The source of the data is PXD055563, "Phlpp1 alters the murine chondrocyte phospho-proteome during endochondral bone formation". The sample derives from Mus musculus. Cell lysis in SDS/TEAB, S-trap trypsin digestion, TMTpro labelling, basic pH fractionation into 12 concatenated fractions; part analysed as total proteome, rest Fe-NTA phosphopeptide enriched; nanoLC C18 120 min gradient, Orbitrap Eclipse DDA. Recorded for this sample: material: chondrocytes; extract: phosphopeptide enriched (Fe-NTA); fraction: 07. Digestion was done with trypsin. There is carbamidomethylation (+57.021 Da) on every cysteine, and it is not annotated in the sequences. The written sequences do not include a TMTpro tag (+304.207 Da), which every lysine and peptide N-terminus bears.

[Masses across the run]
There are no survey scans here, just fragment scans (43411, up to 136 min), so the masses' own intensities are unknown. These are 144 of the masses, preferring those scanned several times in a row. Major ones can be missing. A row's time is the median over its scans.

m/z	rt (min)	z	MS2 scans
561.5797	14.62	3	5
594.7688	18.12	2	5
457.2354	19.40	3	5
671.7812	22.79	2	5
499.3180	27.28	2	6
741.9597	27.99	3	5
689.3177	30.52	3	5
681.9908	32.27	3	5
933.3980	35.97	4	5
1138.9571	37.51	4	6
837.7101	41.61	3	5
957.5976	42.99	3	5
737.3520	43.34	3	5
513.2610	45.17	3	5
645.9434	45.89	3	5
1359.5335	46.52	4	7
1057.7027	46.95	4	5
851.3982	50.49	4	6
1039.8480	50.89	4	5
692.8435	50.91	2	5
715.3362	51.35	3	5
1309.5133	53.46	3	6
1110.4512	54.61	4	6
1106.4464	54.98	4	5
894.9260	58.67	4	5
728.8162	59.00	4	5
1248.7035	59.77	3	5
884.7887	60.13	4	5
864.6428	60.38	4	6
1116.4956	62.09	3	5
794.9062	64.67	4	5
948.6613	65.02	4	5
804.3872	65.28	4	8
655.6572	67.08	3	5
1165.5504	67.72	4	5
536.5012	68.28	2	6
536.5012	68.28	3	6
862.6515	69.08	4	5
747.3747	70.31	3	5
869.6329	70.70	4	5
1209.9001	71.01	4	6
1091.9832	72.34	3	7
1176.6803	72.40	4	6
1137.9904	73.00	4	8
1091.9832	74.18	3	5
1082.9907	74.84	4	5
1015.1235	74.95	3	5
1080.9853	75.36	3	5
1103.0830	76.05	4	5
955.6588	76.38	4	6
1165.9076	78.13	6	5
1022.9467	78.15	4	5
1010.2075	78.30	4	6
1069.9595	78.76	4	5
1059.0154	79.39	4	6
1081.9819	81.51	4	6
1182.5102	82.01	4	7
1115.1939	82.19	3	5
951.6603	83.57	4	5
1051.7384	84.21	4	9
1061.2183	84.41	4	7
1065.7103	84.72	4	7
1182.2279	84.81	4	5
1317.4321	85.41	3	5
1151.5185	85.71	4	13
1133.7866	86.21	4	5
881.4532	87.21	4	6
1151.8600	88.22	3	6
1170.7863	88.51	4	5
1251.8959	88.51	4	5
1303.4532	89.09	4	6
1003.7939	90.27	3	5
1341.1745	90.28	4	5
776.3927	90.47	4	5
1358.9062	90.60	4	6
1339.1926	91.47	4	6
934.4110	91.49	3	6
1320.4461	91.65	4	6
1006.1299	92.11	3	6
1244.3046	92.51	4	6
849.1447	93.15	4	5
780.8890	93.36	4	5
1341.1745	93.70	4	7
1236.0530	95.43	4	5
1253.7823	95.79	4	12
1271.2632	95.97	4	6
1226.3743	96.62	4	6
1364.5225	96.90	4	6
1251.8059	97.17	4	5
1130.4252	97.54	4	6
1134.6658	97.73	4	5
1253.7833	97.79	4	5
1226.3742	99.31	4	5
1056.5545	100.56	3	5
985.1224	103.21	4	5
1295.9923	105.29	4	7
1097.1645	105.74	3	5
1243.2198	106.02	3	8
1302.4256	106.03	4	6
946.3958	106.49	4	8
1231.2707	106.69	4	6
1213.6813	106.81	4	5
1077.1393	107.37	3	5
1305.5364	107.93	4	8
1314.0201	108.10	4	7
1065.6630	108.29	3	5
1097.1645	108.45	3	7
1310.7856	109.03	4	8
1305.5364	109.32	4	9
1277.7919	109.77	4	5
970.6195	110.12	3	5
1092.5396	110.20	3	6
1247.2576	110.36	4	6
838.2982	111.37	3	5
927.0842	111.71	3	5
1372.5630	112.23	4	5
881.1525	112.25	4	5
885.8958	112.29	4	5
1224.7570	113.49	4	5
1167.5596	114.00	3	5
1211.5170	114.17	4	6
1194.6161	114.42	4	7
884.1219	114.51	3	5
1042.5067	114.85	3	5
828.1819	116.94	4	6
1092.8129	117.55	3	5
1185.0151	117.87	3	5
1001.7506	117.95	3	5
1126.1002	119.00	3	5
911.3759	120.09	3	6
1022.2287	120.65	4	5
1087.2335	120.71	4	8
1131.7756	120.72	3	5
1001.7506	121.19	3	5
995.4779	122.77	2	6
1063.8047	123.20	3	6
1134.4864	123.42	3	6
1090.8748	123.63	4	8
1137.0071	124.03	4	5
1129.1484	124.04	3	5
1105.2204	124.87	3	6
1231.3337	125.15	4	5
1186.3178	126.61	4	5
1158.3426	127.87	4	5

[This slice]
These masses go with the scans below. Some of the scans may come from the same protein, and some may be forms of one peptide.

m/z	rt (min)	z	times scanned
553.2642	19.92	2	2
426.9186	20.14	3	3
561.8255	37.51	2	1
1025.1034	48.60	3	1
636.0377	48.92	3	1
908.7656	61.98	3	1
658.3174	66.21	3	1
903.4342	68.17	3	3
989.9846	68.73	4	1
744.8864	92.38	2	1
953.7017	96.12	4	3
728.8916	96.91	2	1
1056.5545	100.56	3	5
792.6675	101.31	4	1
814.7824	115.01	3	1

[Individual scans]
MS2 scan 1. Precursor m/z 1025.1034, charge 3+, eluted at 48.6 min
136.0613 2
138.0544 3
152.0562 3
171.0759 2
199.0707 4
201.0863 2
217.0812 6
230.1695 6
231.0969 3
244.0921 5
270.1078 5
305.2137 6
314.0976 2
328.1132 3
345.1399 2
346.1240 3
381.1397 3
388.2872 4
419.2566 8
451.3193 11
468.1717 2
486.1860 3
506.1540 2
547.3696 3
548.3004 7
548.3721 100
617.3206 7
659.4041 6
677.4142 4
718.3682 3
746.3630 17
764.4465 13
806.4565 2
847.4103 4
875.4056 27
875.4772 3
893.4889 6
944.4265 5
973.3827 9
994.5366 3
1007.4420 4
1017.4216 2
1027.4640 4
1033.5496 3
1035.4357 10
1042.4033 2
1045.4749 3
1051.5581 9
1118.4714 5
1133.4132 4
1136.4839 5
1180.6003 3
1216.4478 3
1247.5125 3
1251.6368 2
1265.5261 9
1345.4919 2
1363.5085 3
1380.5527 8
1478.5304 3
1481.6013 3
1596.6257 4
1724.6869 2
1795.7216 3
Ranked matches:
- NES(ph)EECTEDTDQAEGTESEPK (prob. 99%)
Source protein: Zinc finger and BTB domain-containing protein 20 (Zbtb20, Q8K0L9)
Peak annotations:
| m/z | ion |
|---|---|
| 199.0707 | internal DT-H2O |
| 201.0863 | internal AE |
| 217.0812 | internal DT |
| 231.0969 | internal TE |
| 244.0921 | internal DQ |
| 305.2137 | whole tag |
| 328.1132 | internal TED-H2O |
| 345.1399 | internal TDQ |
| 346.1240 | internal TED |
| 419.2566 | b1 |
| 451.3193 | y1 |
| 506.1540 | internal CTED |
| 548.3004 | b2 |
| 548.3721 | y2 |
| 617.3206 | b3-H3PO4 |
| 659.4041 | y3-H2O |
| 677.4142 | y3 |
| 746.3630 | b4-H3PO4 |
| 764.4465 | y4 |
| 875.4056 | b5-H3PO4 |
| 875.4772 | y5-H2O |
| 893.4889 | y5 |
| 973.3827 | b5 |
| 994.5366 | y6 |
| 1033.5496 | y7-H2O |
| 1035.4357 | b6-H3PO4 |
| 1051.5581 | y7 |
| 1133.4132 | b6 |
| 1136.4839 | b7-H3PO4 |
| 1180.6003 | y8 |
| 1216.4478 | b7-H2O |
| 1251.6368 | y9 |
| 1265.5261 | b8-H3PO4 |
| 1345.4919 | b8-H2O |
| 1363.5085 | b8 |
| 1380.5527 | b9-H3PO4 |
| 1478.5304 | b9 |
| 1481.6013 | b10-H3PO4 |
| 1596.6257 | b11-H3PO4 |
| 1724.6869 | b12-H3PO4 |
| 1795.7216 | b13-H3PO4 |

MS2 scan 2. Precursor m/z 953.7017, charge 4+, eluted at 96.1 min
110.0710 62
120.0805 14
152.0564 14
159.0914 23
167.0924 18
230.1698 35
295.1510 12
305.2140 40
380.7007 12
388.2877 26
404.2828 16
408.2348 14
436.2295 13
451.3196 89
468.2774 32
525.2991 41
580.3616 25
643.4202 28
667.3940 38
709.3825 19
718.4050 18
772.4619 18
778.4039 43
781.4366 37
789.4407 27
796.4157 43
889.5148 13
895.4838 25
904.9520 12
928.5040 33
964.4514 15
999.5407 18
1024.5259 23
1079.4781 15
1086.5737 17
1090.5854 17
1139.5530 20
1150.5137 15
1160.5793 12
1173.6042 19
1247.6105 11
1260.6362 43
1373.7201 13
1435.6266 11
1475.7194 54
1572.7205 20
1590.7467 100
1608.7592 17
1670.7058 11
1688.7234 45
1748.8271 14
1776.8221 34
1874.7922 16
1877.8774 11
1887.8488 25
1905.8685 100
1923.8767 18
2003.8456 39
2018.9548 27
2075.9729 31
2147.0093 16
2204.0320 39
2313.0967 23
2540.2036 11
Ranked matches:
- RLS(ph)ENNCSLDDWEIGAGHLSSSAFNSEK (prob. 75%)
- RLSENNCS(ph)LDDWEIGAGHLSSSAFNSEK (prob. 25%)
Source protein: LIM domain and actin-binding protein 1 (Lima1, Q9ERG0)
Peak annotations under the best match:
| m/z | ion |
|---|---|
| 110.0710 | Imm-H |
| 120.0805 | Imm-F |
| 159.0914 | Imm-W |
| 305.2140 | whole tag |
| 451.3196 | y1 |
| 580.3616 | y2 |
| 643.4202 | b3-H3PO4 |
| 667.3940 | y3 |
| 772.4619 | b4-H3PO4 |
| 781.4366 | y4 |
| 928.5040 | y5 |
| 999.5407 | y6 |
| 1086.5737 | y7 |
| 1160.5793 | b7-H3PO4 |
| 1173.6042 | y8 |
| 1247.6105 | b8-H3PO4 |
| 1260.6362 | y9 |
| 1373.7201 | y10 |
| 1475.7194 | b10-H3PO4 |
| 1590.7467 | b11-H3PO4 |
| 1670.7058 | b11-H2O |
| 1688.7234 | b11 |
| 1776.8221 | b12-H3PO4 |
| 1874.7922 | b12 |
| 1905.8685 | b13-H3PO4 |
| 2003.8456 | b13 |
| 2018.9548 | b14-H3PO4 |
| 2075.9729 | b15-H3PO4 |
| 2147.0093 | b16-H3PO4 |
| 2204.0320 | b17-H3PO4 |

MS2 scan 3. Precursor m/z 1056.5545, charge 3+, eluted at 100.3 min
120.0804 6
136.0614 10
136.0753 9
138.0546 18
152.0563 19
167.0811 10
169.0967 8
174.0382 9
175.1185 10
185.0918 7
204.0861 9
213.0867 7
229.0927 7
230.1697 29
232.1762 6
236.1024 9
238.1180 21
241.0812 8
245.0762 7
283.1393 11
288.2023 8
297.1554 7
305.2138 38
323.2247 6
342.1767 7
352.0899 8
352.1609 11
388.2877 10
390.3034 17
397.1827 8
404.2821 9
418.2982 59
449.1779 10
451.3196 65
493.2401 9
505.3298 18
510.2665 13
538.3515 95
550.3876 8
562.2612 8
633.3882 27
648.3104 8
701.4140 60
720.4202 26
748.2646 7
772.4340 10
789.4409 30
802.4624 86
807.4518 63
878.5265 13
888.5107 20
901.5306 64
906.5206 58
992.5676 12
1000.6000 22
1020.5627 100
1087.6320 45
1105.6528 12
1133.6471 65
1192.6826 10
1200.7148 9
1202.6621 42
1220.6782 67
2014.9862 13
Ranked matches:
- LSQSSVNLSPSS(ph)PANNLSVVTYSK (prob. 85%)
- LSQSSVNLSPS(ph)SPANNLSVVTYSK (prob. 10%)
Source protein: Protein ILRUN (Ilrun, Q3TT38)
Peak annotations under the best match:
| m/z | ion |
|---|---|
| 136.0753 | Imm-Y |
| 167.0811 | internal SP-H2O |
| 169.0967 | internal PA |
| 185.0918 | internal SP |
| 229.0927 | internal NN |
| 283.1393 | internal PAN |
| 305.2138 | whole tag |
| 342.1767 | internal NNL |
| 352.0899 | internal PSS(ph) |
| 390.3034 | a1 |
| 397.1827 | internal PANN |
| 418.2982 | b1 |
| 451.3196 | y1 |
| 505.3298 | b2 |
| 510.2665 | internal PANNL |
| 538.3515 | y2 |
| 633.3882 | b3 |
| 701.4140 | y3 |
| 720.4202 | b4 |
| 789.4409 | b5-H2O |
| 802.4624 | y4 |
| 807.4518 | b5 |
| 878.5265 | a6 |
| 888.5107 | b6-H2O |
| 901.5306 | y5 |
| 906.5206 | b6 |
| 992.5676 | a7 |
| 1000.6000 | y6 |
| 1020.5627 | b7 |
| 1087.6320 | y7 |
| 1105.6528 | a8 |
| 1133.6471 | b8 |
| 1192.6826 | a9 |
| 1200.7148 | y8 |
| 1202.6621 | b9-H2O |
| 1220.6782 | b9 |

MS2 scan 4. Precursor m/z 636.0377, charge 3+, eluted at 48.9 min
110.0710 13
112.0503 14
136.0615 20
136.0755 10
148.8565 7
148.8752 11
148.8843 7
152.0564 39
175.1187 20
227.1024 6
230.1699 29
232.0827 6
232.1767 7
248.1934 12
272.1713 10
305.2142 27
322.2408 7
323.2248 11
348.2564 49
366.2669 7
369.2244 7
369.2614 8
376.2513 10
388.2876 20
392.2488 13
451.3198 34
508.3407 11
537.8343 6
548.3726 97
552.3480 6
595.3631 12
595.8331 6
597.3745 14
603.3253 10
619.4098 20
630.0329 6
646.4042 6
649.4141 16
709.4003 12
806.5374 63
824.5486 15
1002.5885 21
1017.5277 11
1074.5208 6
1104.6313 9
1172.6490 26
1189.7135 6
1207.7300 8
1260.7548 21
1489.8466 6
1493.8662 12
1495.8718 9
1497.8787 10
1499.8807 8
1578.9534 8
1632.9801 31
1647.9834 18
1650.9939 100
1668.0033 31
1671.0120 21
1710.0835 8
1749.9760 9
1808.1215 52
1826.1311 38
Ranked matches:
- KS(ph)PGTQAPK (prob. 80%)
- KSPGT(ph)QAPK (prob. 20%)
Source protein: Nucleolar and coiled-body phosphoprotein 1 (Nolc1, E9Q5C9)
Peak annotations under the best match:
| m/z | ion |
|---|---|
| 305.2142 | whole tag |
| 369.2614 | b1++ |
| 451.3198 | y1 |
| 548.3726 | y2 |
| 595.3631 | b6-H3PO4++ |
| 619.4098 | y3 |
| 630.0329 | prec-H2O+++ |
| 806.5374 | b2-H3PO4 |
| 1002.5885 | y7 |
| 1189.7135 | b6-H3PO4 |
| 1260.7548 | b7-H3PO4 |

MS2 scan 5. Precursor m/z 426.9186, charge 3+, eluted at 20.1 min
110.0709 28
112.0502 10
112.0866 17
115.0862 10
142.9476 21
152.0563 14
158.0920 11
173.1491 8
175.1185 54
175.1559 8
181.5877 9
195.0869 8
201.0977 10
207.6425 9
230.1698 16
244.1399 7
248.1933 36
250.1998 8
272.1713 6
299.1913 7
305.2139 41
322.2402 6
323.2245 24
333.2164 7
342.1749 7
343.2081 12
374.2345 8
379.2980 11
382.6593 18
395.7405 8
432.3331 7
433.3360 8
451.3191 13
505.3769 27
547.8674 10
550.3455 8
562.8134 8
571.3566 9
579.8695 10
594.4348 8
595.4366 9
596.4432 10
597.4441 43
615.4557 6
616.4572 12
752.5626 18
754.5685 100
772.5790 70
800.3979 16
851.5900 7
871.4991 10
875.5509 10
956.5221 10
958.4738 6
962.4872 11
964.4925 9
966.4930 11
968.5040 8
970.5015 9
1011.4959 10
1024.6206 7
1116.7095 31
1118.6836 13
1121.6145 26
Ranked matches: no confident match

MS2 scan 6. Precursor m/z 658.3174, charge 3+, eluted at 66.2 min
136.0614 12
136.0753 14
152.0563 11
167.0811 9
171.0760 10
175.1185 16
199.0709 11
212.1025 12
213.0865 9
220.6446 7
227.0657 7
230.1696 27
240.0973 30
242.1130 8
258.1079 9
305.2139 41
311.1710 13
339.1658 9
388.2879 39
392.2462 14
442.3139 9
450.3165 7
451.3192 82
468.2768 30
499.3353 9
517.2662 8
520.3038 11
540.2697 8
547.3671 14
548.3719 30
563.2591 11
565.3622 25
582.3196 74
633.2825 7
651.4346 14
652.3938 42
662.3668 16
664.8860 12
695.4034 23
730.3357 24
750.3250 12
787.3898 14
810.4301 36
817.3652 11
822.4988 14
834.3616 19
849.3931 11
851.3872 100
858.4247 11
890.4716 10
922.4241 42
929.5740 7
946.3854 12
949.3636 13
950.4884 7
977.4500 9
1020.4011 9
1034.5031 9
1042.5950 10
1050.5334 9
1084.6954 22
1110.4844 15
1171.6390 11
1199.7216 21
Ranked matches:
- SQS(ph)M(ox)DAMGLSNK (prob. 99%)
Source protein: Rap1 GTPase-activating protein 1 (Rap1gap, A2ALS5)
Peak annotations:
| m/z | ion |
|---|---|
| 305.2139 | whole tag |
| 392.2462 | b1 |
| 451.3192 | y1 |
| 520.3038 | b2 |
| 565.3622 | y2 |
| 652.3938 | y3 |
| 822.4988 | y5 |
| 851.3872 | b5-H3PO4 |
| 922.4241 | b6-H3PO4 |
| 949.3636 | b5 |
| 1020.4011 | b6 |
| 1110.4844 | b8-H3PO4 |

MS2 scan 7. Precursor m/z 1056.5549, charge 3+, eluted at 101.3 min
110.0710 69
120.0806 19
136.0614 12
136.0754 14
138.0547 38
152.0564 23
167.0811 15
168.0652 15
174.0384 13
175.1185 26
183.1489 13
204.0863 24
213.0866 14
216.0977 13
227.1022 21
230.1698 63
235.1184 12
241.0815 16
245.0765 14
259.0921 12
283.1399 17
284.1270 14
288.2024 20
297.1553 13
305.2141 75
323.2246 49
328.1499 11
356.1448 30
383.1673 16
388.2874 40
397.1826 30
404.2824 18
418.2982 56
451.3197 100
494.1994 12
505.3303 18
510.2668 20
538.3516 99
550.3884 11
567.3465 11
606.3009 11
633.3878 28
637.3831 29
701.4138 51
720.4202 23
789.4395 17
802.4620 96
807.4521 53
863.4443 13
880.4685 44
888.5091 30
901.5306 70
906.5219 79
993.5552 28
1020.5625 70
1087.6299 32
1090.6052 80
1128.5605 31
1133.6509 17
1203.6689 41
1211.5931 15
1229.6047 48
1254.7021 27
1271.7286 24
Same precursor as scan 3. A modification may sit on another residue here, which would move the fragments between the two sites. The peaks in common include that scan's b7, b8, y1, y2, y3, y4, y5 and y7.
Ranked matches:
- LSQSSVNLS(ph)PSSPANNLSVVTYSK (prob. 65%)
- LSQSSVNLSPSS(ph)PANNLSVVTYSK (prob. 25%)
- LSQSSVNLSPS(ph)SPANNLSVVTYSK (prob. 10%)
Source protein: Protein ILRUN (Ilrun, Q3TT38)
Peak annotations under the best match:
| m/z | ion |
|---|---|
| 136.0754 | Imm-Y |
| 216.0977 | internal SQ |
| 283.1399 | internal PAN |
| 305.2141 | whole tag |
| 397.1826 | internal PANN |
| 418.2982 | b1 |
| 451.3197 | y1 |
| 494.1994 | internal VNLS(ph) |
| 505.3303 | b2 |
| 510.2668 | internal PANNL |
| 538.3516 | y2 |
| 633.3878 | b3 |
| 701.4138 | y3 |
| 720.4202 | b4 |
| 789.4395 | b5-H2O |
| 802.4620 | y4 |
| 807.4521 | b5 |
| 888.5091 | b6-H2O |
| 901.5306 | y5 |
| 906.5219 | b6 |
| 1020.5625 | b7 |
| 1087.6299 | y7 |
| 1133.6509 | b8 |

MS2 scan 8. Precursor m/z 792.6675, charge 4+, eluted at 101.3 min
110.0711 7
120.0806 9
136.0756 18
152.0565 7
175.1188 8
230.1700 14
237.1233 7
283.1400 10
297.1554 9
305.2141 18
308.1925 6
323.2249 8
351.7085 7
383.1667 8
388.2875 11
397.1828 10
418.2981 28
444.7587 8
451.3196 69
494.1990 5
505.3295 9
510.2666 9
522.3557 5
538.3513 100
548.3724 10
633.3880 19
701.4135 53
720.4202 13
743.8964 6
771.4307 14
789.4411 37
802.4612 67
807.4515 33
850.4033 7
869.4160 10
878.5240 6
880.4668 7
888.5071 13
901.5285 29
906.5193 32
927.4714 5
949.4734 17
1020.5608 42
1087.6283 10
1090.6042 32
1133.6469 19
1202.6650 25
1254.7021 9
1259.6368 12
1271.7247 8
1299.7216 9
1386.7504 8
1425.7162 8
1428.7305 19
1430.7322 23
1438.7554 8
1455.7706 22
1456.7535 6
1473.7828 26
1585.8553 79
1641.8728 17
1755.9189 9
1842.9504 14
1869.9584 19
The same neutral mass as scan 3, in a different charge state. A modification may sit on another residue here, which would move the fragments between the two sites. Recurring here: that scan's b7, b8, y1, y2, y3, y4, y5 and y7.
Ranked matches:
- LSQSSVNLS(ph)PSSPANNLSVVTYSK (prob. 75%)
- LSQSSVNLSPSS(ph)PANNLSVVTYSK (prob. 15%)
- LSQSSVNLSPS(ph)SPANNLSVVTYSK (prob. 10%)
Source protein: Protein ILRUN (Ilrun, Q3TT38)
Peak annotations under the best match:
| m/z | ion |
|---|---|
| 136.0756 | Imm-Y |
| 283.1400 | internal PAN |
| 305.2141 | whole tag |
| 397.1828 | internal PANN |
| 418.2981 | b1 |
| 451.3196 | y1 |
| 494.1990 | internal VNLS(ph) |
| 505.3295 | b2 |
| 510.2666 | internal PANNL |
| 538.3513 | y2 |
| 633.3880 | b3 |
| 701.4135 | y3 |
| 720.4202 | b4 |
| 789.4411 | b5-H2O |
| 802.4612 | y4 |
| 807.4515 | b5 |
| 878.5240 | a6 |
| 888.5071 | b6-H2O |
| 901.5285 | y5 |
| 906.5193 | b6 |
| 1020.5608 | b7 |
| 1087.6283 | y7 |
| 1133.6469 | b8 |
| 1202.6650 | b9-H3PO4 |
| 1299.7216 | b10-H3PO4 |
| 1386.7504 | b11-H3PO4 |
| 1473.7828 | b12-H3PO4 |
| 1641.8728 | b14-H3PO4 |
| 1755.9189 | b15-H3PO4 |
| 1869.9584 | b16-H3PO4 |

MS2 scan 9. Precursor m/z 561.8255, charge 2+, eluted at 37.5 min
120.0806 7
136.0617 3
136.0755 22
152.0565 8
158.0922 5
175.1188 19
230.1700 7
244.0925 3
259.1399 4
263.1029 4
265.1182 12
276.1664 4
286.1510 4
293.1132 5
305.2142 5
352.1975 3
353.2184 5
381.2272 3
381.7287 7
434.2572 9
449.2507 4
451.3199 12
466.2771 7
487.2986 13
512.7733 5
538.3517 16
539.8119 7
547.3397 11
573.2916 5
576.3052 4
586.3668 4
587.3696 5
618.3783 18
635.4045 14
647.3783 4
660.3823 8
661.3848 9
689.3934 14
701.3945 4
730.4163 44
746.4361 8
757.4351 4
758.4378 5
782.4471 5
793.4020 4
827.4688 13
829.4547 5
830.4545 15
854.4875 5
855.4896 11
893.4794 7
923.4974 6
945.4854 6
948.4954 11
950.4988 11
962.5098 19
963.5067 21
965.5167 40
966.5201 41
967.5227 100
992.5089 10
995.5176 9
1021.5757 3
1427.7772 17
Ranked matches:
- ELAQTTR (prob. 99%)
Source protein: T-complex protein 1 subunit theta (Cct8, P42932)
Peak annotations:
| m/z | ion |
|---|---|
| 158.0922 | y1-NH3 |
| 175.1188 | y1 |
| 259.1399 | y2-NH3 |
| 276.1664 | y2 |
| 305.2142 | whole tag |
| 434.2572 | b1 |
| 547.3397 | b2 |
| 576.3052 | y5 |
| 618.3783 | b3 |
| 689.3934 | y6 |
| 746.4361 | b4 |
| 830.4545 | b5-NH3 |

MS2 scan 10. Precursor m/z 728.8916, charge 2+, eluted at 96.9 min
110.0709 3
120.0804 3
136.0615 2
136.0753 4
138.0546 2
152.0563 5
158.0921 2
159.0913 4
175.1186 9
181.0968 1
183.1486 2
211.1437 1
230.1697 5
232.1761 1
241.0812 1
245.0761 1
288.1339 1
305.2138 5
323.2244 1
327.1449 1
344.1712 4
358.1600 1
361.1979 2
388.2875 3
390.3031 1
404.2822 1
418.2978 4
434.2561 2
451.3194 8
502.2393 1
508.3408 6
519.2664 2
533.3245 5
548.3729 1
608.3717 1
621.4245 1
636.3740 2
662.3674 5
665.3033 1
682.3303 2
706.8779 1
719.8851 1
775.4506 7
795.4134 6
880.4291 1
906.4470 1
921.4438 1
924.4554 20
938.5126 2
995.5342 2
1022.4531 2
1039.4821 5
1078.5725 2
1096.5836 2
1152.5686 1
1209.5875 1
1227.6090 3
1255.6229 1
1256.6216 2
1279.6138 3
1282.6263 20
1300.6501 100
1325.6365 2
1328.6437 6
Ranked matches:
- LDELYGTWR (prob. 99%)
Source protein: Large ribosomal subunit protein uL4 (Rpl4, Q9D8E6)
Peak annotations:
| m/z | ion |
|---|---|
| 136.0753 | Imm-Y |
| 158.0921 | y1-NH3 |
| 159.0913 | Imm-W |
| 175.1186 | y1 |
| 305.2138 | whole tag |
| 344.1712 | y2-NH3 |
| 358.1600 | internal DEL |
| 361.1979 | y2 |
| 390.3031 | a1 |
| 418.2978 | b1 |
| 502.2393 | y4-NH3 |
| 519.2664 | y4 |
| 533.3245 | b2 |
| 662.3674 | b3 |
| 665.3033 | y5-NH3 |
| 682.3303 | y5 |
| 719.8851 | prec-H2O++ |
| 775.4506 | b4 |
| 795.4134 | y6 |
| 906.4470 | y7-H2O |
| 924.4554 | y7 |
| 938.5126 | b5 |
| 995.5342 | b6 |
| 1022.4531 | y8-NH3 |
| 1039.4821 | y8 |
| 1078.5725 | b7-H2O |
| 1096.5836 | b7 |

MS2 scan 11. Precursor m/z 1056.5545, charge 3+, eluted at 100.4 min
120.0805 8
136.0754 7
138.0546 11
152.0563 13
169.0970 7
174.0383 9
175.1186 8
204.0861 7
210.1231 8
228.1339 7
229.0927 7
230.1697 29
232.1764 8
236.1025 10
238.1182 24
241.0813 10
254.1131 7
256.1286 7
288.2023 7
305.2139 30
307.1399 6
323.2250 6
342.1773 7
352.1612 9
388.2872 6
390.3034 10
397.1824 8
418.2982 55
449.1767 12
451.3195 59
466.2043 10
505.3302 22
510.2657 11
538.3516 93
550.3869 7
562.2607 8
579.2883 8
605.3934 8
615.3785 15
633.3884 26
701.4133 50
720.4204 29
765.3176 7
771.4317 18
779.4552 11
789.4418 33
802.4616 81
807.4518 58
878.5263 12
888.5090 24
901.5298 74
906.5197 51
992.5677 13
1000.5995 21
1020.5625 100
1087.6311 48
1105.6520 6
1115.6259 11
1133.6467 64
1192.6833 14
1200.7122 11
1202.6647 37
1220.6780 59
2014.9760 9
The same precursor as scan 3 and at about the same time. The peaks in common include scan 3's y1, y2, y3, y4, y5, y6, y7 and y8.
Ranked matches:
- LSQSSVNLSPSS(ph)PANNLSVVTYSK (prob. 85%)
- LSQSSVNLSPS(ph)SPANNLSVVTYSK (prob. 10%)
Source protein: Protein ILRUN (Ilrun, Q3TT38)
Peak annotations under the best match:
| m/z | ion |
|---|---|
| 136.0754 | Imm-Y |
| 169.0970 | internal PA |
| 228.1339 | internal NL |
| 229.0927 | internal NN |
| 305.2139 | whole tag |
| 342.1773 | internal NNL |
| 390.3034 | a1 |
| 397.1824 | internal PANN |
| 418.2982 | b1 |
| 451.3195 | y1 |
| 505.3302 | b2 |
| 510.2657 | internal PANNL |
| 538.3516 | y2 |
| 605.3934 | a3 |
| 615.3785 | b3-H2O |
| 633.3884 | b3 |
| 701.4133 | y3 |
| 720.4204 | b4 |
| 779.4552 | a5 |
| 789.4418 | b5-H2O |
| 802.4616 | y4 |
| 807.4518 | b5 |
| 878.5263 | a6 |
| 888.5090 | b6-H2O |
| 901.5298 | y5 |
| 906.5197 | b6 |
| 992.5677 | a7 |
| 1000.5995 | y6 |
| 1020.5625 | b7 |
| 1087.6311 | y7 |
| 1105.6520 | a8 |
| 1115.6259 | b8-H2O |
| 1133.6467 | b8 |
| 1192.6833 | a9 |
| 1200.7122 | y8 |
| 1202.6647 | b9-H2O |
| 1220.6780 | b9 |

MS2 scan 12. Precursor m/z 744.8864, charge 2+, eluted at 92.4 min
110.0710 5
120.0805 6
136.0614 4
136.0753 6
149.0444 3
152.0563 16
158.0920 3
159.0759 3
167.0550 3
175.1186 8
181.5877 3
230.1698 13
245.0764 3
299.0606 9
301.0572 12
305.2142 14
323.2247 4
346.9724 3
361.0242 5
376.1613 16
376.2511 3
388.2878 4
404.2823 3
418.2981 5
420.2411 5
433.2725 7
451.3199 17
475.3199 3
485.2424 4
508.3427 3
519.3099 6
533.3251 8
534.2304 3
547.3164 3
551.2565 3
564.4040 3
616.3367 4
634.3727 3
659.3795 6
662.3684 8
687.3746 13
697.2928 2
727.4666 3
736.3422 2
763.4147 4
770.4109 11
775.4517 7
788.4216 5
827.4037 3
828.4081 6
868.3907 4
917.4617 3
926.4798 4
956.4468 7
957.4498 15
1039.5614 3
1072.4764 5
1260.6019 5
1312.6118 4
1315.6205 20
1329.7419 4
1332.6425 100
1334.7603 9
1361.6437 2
Compared with scan 10, the neutral mass is about 31.99 Da heavier. The peaks in common include scan 10's b1, b2, b3, b4 and y1. Shifted by that mass: that scan's y4 to 551.2565, y6 to 827.4037, y7 to 956.4468.
Ranked matches:
- LDELYGTW(diox)R (prob. 90%)
Source protein: Large ribosomal subunit protein uL4 (Rpl4, Q9D8E6)
Peak annotations:
| m/z | ion |
|---|---|
| 136.0753 | Imm-Y |
| 158.0920 | y1-NH3 |
| 175.1186 | y1 |
| 305.2142 | whole tag |
| 376.1613 | y2-NH3 |
| 418.2981 | b1 |
| 533.3251 | b2 |
| 534.2304 | y4-NH3 |
| 551.2565 | y4 |
| 634.3727 | a3 |
| 662.3684 | b3 |
| 697.2928 | y5-NH3 |
| 775.4517 | b4 |
| 827.4037 | y6 |
| 956.4468 | y7 |

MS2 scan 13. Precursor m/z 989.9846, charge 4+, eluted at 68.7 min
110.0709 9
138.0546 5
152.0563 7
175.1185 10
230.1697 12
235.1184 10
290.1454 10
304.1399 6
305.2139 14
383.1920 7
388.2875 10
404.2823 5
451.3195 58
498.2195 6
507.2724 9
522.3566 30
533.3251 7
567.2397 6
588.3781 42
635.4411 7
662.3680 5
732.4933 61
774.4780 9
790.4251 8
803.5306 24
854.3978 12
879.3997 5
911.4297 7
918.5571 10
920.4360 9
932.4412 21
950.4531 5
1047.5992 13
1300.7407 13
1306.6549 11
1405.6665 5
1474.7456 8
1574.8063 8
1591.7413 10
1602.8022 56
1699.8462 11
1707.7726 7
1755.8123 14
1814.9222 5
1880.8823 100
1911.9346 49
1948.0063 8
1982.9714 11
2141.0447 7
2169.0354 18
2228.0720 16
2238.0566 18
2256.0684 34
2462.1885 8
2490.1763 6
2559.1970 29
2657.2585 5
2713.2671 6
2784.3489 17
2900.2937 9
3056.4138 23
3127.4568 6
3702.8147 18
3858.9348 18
Ranked matches:
- SDNEETLGRPAQPPN(deam)AGES(ph)PHSPGVEDAPIAK (prob. 90%)
Source protein: LIM domain and actin-binding protein 1 (Lima1, Q9ERG0)
Peak annotations:
| m/z | ion |
|---|---|
| 110.0709 | Imm-H |
| 235.1184 | internal PH |
| 305.2139 | whole tag |
| 383.1920 | internal PGVE |
| 451.3195 | y1 |
| 498.2195 | internal PGVED |
| 507.2724 | b2 |
| 522.3566 | y2 |
| 567.2397 | internal PPN(deam)AGE |
| 635.4411 | y3 |
| 732.4933 | y4 |
| 803.5306 | y5 |
| 879.3997 | b5 |
| 918.5571 | y6 |
| 950.4531 | y15-H2O++ |
| 1047.5992 | y7 |
| 1300.7407 | y10 |
| 1306.6549 | b9 |
| 1474.7456 | b11 |
| 1574.8063 | a12 |
| 1602.8022 | b12 |
| 1699.8462 | b13 |
| 1911.9346 | b15 |
| 1948.0063 | y17-H3PO4 |
| 1982.9714 | b16 |
| 2141.0447 | a18 |
| 2169.0354 | b18 |
| 2238.0566 | b19-H3PO4 |
| 2559.1970 | b22-H3PO4 |
| 2713.2671 | b24-H3PO4 |
| 3056.4138 | b27-H3PO4 |
| 3127.4568 | b28-H3PO4 |

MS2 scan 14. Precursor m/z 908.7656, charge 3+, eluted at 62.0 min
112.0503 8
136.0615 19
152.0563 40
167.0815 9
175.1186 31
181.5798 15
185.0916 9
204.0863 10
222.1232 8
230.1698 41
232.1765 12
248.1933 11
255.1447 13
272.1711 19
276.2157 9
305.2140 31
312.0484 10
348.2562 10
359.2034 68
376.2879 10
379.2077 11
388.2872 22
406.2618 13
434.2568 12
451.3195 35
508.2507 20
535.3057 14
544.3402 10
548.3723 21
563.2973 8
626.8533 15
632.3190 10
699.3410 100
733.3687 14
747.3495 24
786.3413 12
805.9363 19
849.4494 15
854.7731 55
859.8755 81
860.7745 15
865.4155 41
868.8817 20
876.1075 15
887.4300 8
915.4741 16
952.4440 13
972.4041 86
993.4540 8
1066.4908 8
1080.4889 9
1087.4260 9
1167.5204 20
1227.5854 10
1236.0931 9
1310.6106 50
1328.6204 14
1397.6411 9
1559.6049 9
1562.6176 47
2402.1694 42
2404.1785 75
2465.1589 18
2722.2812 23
Ranked matches:
- TEM(ox)DKSPFNSPS(ph)PQDSPR (prob. 95%)
Source protein: Nuclear factor 1 C-type (Nfic, P70255)
Peak annotations:
| m/z | ion |
|---|---|
| 175.1186 | y1 |
| 255.1447 | y2-NH3 |
| 272.1711 | y2 |
| 305.2140 | whole tag |
| 359.2034 | y3 |
| 406.2618 | b1 |
| 535.3057 | b2 |
| 699.3410 | y6 |
| 733.3687 | b4-CH4SO |
| 865.4155 | y8-H3PO4 |
| 876.1075 | prec-H3PO4+++ |
| 887.4300 | prec-CH4SO+++ |
| 915.4741 | y14-H3PO4++ |
| 952.4440 | y9-H3PO4 |
| 1066.4908 | y10-H3PO4 |
| 1310.6106 | y12-H3PO4 |
| 1397.6411 | y13-H3PO4 |

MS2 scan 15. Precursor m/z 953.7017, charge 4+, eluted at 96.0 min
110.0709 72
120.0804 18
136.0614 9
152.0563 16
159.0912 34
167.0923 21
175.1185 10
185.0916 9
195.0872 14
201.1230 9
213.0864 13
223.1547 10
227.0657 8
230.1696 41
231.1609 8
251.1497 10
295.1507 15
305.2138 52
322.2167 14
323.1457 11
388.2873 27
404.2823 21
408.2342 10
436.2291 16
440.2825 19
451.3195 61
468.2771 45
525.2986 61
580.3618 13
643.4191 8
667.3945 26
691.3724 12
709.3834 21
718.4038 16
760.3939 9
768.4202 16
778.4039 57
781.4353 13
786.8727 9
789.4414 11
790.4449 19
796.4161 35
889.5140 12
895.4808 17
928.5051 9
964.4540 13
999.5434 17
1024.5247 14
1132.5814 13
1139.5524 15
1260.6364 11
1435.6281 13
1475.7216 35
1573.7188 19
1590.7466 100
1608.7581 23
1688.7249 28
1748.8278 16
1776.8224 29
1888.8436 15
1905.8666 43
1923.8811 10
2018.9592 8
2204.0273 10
Ranked matches:
- RLS(ph)ENNCSLDDWEIGAGHLSSSAFNSEK (prob. 70%)
- RLSENNCS(ph)LDDWEIGAGHLSSSAFNSEK (prob. 25%)
Source protein: LIM domain and actin-binding protein 1 (Lima1, Q9ERG0)
Peak annotations under the best match:
| m/z | ion |
|---|---|
| 110.0709 | Imm-H |
| 120.0804 | Imm-F |
| 159.0912 | Imm-W |
| 167.0923 | internal GH-CO |
| 195.0872 | internal GH |
| 201.1230 | internal SL |
| 223.1547 | internal HL-CO |
| 231.1609 | b1++ |
| 251.1497 | internal HL |
| 305.2138 | whole tag |
| 322.2167 | b3-H3PO4++ |
| 323.1457 | internal GAGH |
| 451.3195 | y1 |
| 580.3618 | y2 |
| 643.4191 | b3-H3PO4 |
| 667.3945 | y3 |
| 781.4353 | y4 |
| 928.5051 | y5 |
| 999.5434 | y6 |
| 1260.6364 | y9 |
| 1475.7216 | b10-H3PO4 |
| 1590.7466 | b11-H3PO4 |
| 1688.7249 | b11 |
| 1776.8224 | b12-H3PO4 |
| 1905.8666 | b13-H3PO4 |
| 2018.9592 | b14-H3PO4 |
| 2204.0273 | b17-H3PO4 |

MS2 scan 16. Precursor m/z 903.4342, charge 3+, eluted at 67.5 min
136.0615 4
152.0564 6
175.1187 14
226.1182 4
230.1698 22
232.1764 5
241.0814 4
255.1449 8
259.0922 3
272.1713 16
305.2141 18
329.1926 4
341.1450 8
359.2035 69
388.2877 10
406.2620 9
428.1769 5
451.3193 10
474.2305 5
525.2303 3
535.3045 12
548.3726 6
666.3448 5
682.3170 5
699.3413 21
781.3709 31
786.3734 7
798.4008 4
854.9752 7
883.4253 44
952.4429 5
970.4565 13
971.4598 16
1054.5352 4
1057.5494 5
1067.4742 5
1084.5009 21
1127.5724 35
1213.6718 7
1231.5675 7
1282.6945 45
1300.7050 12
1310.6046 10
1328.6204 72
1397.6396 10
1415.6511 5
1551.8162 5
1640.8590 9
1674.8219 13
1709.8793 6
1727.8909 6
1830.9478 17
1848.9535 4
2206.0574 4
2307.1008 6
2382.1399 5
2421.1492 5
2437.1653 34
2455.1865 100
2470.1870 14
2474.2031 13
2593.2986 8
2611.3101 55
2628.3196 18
Relative to scan 14, this peptide measures about 15.99 Da lighter. The peaks in common include that scan's b1, b2, y1, y2, y3 and y6.
Ranked matches:
- TEMDKS(ph)PFNSPSPQDSPR (prob. 99%)
Source protein: Nuclear factor 1 C-type (Nfic, P70255)
Peak annotations:
| m/z | ion |
|---|---|
| 175.1187 | y1 |
| 226.1182 | internal PQ |
| 255.1449 | y2-NH3 |
| 272.1713 | y2 |
| 305.2141 | whole tag |
| 341.1450 | internal PQD |
| 359.2035 | y3 |
| 406.2620 | b1 |
| 428.1769 | internal SPQD |
| 474.2305 | y4 |
| 525.2303 | internal PSPQD |
| 535.3045 | b2 |
| 666.3448 | b3 |
| 682.3170 | y6-NH3 |
| 699.3413 | y6 |
| 781.3709 | b4 |
| 786.3734 | y7 |
| 883.4253 | y8 |
| 952.4429 | y9-H2O |
| 970.4565 | y9 |
| 1067.4742 | y10-NH3 |
| 1084.5009 | y10 |
| 1213.6718 | b5 |
| 1231.5675 | y11 |
| 1282.6945 | b6-H3PO4 |
| 1310.6046 | y12-H2O |
| 1328.6204 | y12 |
| 1397.6396 | y13-H3PO4 |
| 1640.8590 | b9-H3PO4 |
| 1727.8909 | b10-H3PO4 |

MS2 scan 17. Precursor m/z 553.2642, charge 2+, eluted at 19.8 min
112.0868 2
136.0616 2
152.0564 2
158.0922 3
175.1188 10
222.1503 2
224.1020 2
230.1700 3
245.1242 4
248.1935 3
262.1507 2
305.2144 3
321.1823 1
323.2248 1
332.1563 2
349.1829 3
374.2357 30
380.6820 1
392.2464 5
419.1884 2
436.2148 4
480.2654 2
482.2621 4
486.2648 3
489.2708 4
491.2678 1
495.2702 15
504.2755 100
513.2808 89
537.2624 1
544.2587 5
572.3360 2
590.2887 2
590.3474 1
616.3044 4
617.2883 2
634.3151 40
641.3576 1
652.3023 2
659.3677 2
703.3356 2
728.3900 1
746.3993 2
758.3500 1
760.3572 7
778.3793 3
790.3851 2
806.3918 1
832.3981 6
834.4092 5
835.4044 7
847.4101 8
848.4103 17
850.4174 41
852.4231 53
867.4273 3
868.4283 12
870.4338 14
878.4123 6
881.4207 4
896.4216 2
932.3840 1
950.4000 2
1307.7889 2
Ranked matches:
- S(ph)PTSSSR (prob. 99%)
Source protein: Nuclear factor 1 C-type (Nfic, P70255) (or a close relative)
Peak annotations:
| m/z | ion |
|---|---|
| 112.0868 | Imm-R-NH3 |
| 158.0922 | y1-NH3 |
| 175.1188 | y1 |
| 245.1242 | y2-NH3 |
| 262.1507 | y2 |
| 305.2144 | whole tag |
| 332.1563 | y3-NH3 |
| 349.1829 | y3 |
| 419.1884 | y4-NH3 |
| 436.2148 | y4 |
| 504.2755 | prec-H3PO4++ |
| 537.2624 | y5 |
| 544.2587 | prec-H2O++ |
| 572.3360 | b3-H3PO4 |
| 616.3044 | y6-H2O |
| 617.2883 | y6-NH3 |
| 634.3151 | y6 |
| 652.3023 | b3-H2O |
| 659.3677 | b4-H3PO4 |
| 746.3993 | b5-H3PO4 |

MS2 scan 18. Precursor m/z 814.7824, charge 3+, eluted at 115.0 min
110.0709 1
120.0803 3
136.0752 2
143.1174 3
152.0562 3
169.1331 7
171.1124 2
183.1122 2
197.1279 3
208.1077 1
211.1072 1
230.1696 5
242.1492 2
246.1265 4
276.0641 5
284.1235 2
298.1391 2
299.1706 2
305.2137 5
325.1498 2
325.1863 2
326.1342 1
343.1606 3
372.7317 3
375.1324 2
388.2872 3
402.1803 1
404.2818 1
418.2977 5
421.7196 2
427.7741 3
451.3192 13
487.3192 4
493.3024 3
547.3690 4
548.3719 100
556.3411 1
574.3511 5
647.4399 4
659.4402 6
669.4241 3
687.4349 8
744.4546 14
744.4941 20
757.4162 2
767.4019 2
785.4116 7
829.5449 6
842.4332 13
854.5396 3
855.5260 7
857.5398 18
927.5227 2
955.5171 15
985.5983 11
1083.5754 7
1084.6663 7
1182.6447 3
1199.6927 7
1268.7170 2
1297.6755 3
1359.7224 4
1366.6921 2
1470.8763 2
Ranked matches:
- LS(ph)SIGIQVDCIQPVPK (prob. 85%)
- LSS(ph)IGIQVDCIQPVPK (prob. 10%)
Source protein: Disks large-associated protein 4 (Dlgap4, B1AZP2)
Peak annotations under the best match:
| m/z | ion |
|---|---|
| 143.1174 | internal IG-CO |
| 169.1331 | internal PV-CO |
| 171.1124 | internal IG |
| 197.1279 | internal PV |
| 242.1492 | internal IQ |
| 276.0641 | internal DC |
| 299.1706 | internal GIQ |
| 305.2137 | whole tag |
| 325.1863 | internal QPV |
| 343.1606 | internal QVD |
| 375.1324 | internal VDC |
| 402.1803 | internal CIQ |
| 418.2977 | b1 |
| 451.3192 | y1 |
| 487.3192 | b2-H3PO4 |
| 548.3719 | y2 |
| 574.3511 | b3-H3PO4 |
| 647.4399 | y3 |
| 687.4349 | b4-H3PO4 |
| 744.4546 | b5-H3PO4 |
| 744.4941 | y4 |
| 757.4162 | a4 |
| 767.4019 | b4-H2O |
| 785.4116 | b4 |
| 842.4332 | b5 |
| 855.5260 | y5-NH3 |
| 857.5398 | b6-H3PO4 |
| 927.5227 | a6 |
| 955.5171 | b6 |
| 985.5983 | b7-H3PO4 |
| 1083.5754 | b7 |
| 1084.6663 | b8-H3PO4 |
| 1182.6447 | b8 |
| 1199.6927 | b9-H3PO4 |
| 1297.6755 | b9 |
| 1359.7224 | b10-H3PO4 |

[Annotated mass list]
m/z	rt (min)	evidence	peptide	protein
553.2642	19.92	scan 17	S(ph)PTSSSR	Nfic (or a close relative)
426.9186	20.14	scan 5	unknown	-
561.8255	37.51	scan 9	ELAQTTR	Cct8
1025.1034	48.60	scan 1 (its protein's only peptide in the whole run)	NES(ph)EECTEDTDQAEGTESEPK	Zbtb20 (rests on one peptide)
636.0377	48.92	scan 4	KS(ph)PGTQAPK (site uncertain)	Nolc1
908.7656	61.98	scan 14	TEM(ox)DKSPFNSPS(ph)PQDSPR	Nfic
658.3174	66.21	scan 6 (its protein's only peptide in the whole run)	SQS(ph)M(ox)DAMGLSNK	Rap1gap (rests on one peptide)
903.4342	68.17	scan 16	TEMDKS(ph)PFNSPSPQDSPR	Nfic
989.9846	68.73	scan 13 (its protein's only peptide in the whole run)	SDNEETLGRPAQPPN(deam)AGES(ph)PHSPGVEDAPIAK	Lima1 (rests on one peptide)
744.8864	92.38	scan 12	LDELYGTW(diox)R	Rpl4
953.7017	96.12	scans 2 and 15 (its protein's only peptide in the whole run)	RLS(ph)ENNCSLDDWEIGAGHLSSSAFNSEK (site uncertain)	Lima1 (rests on one peptide)
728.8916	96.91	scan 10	LDELYGTWR	Rpl4
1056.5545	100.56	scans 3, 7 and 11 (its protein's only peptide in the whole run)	LSQSSVNLSPSS(ph)PANNLSVVTYSK (site uncertain)	Ilrun (rests on one peptide)
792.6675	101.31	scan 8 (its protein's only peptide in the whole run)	LSQSSVNLS(ph)PSSPANNLSVVTYSK (site uncertain)	Ilrun (rests on one peptide)
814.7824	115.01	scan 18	LS(ph)SIGIQVDCIQPVPK (site uncertain)	Dlgap4

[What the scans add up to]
- Scans 2, 13 and 15: 2 peptides of LIM domain and actin-binding protein 1 (Lima1, Q9ERG0). These scans cover residues 223-250 and 467-498 of its 753 residues.
- Scans 14, 16 and 17: 2 peptides of Nuclear factor 1 C-type (Nfic, P70255). These scans cover residues 305-311 and 328-345 of its 439 residues. 1 of the peptides could also come from a close relative.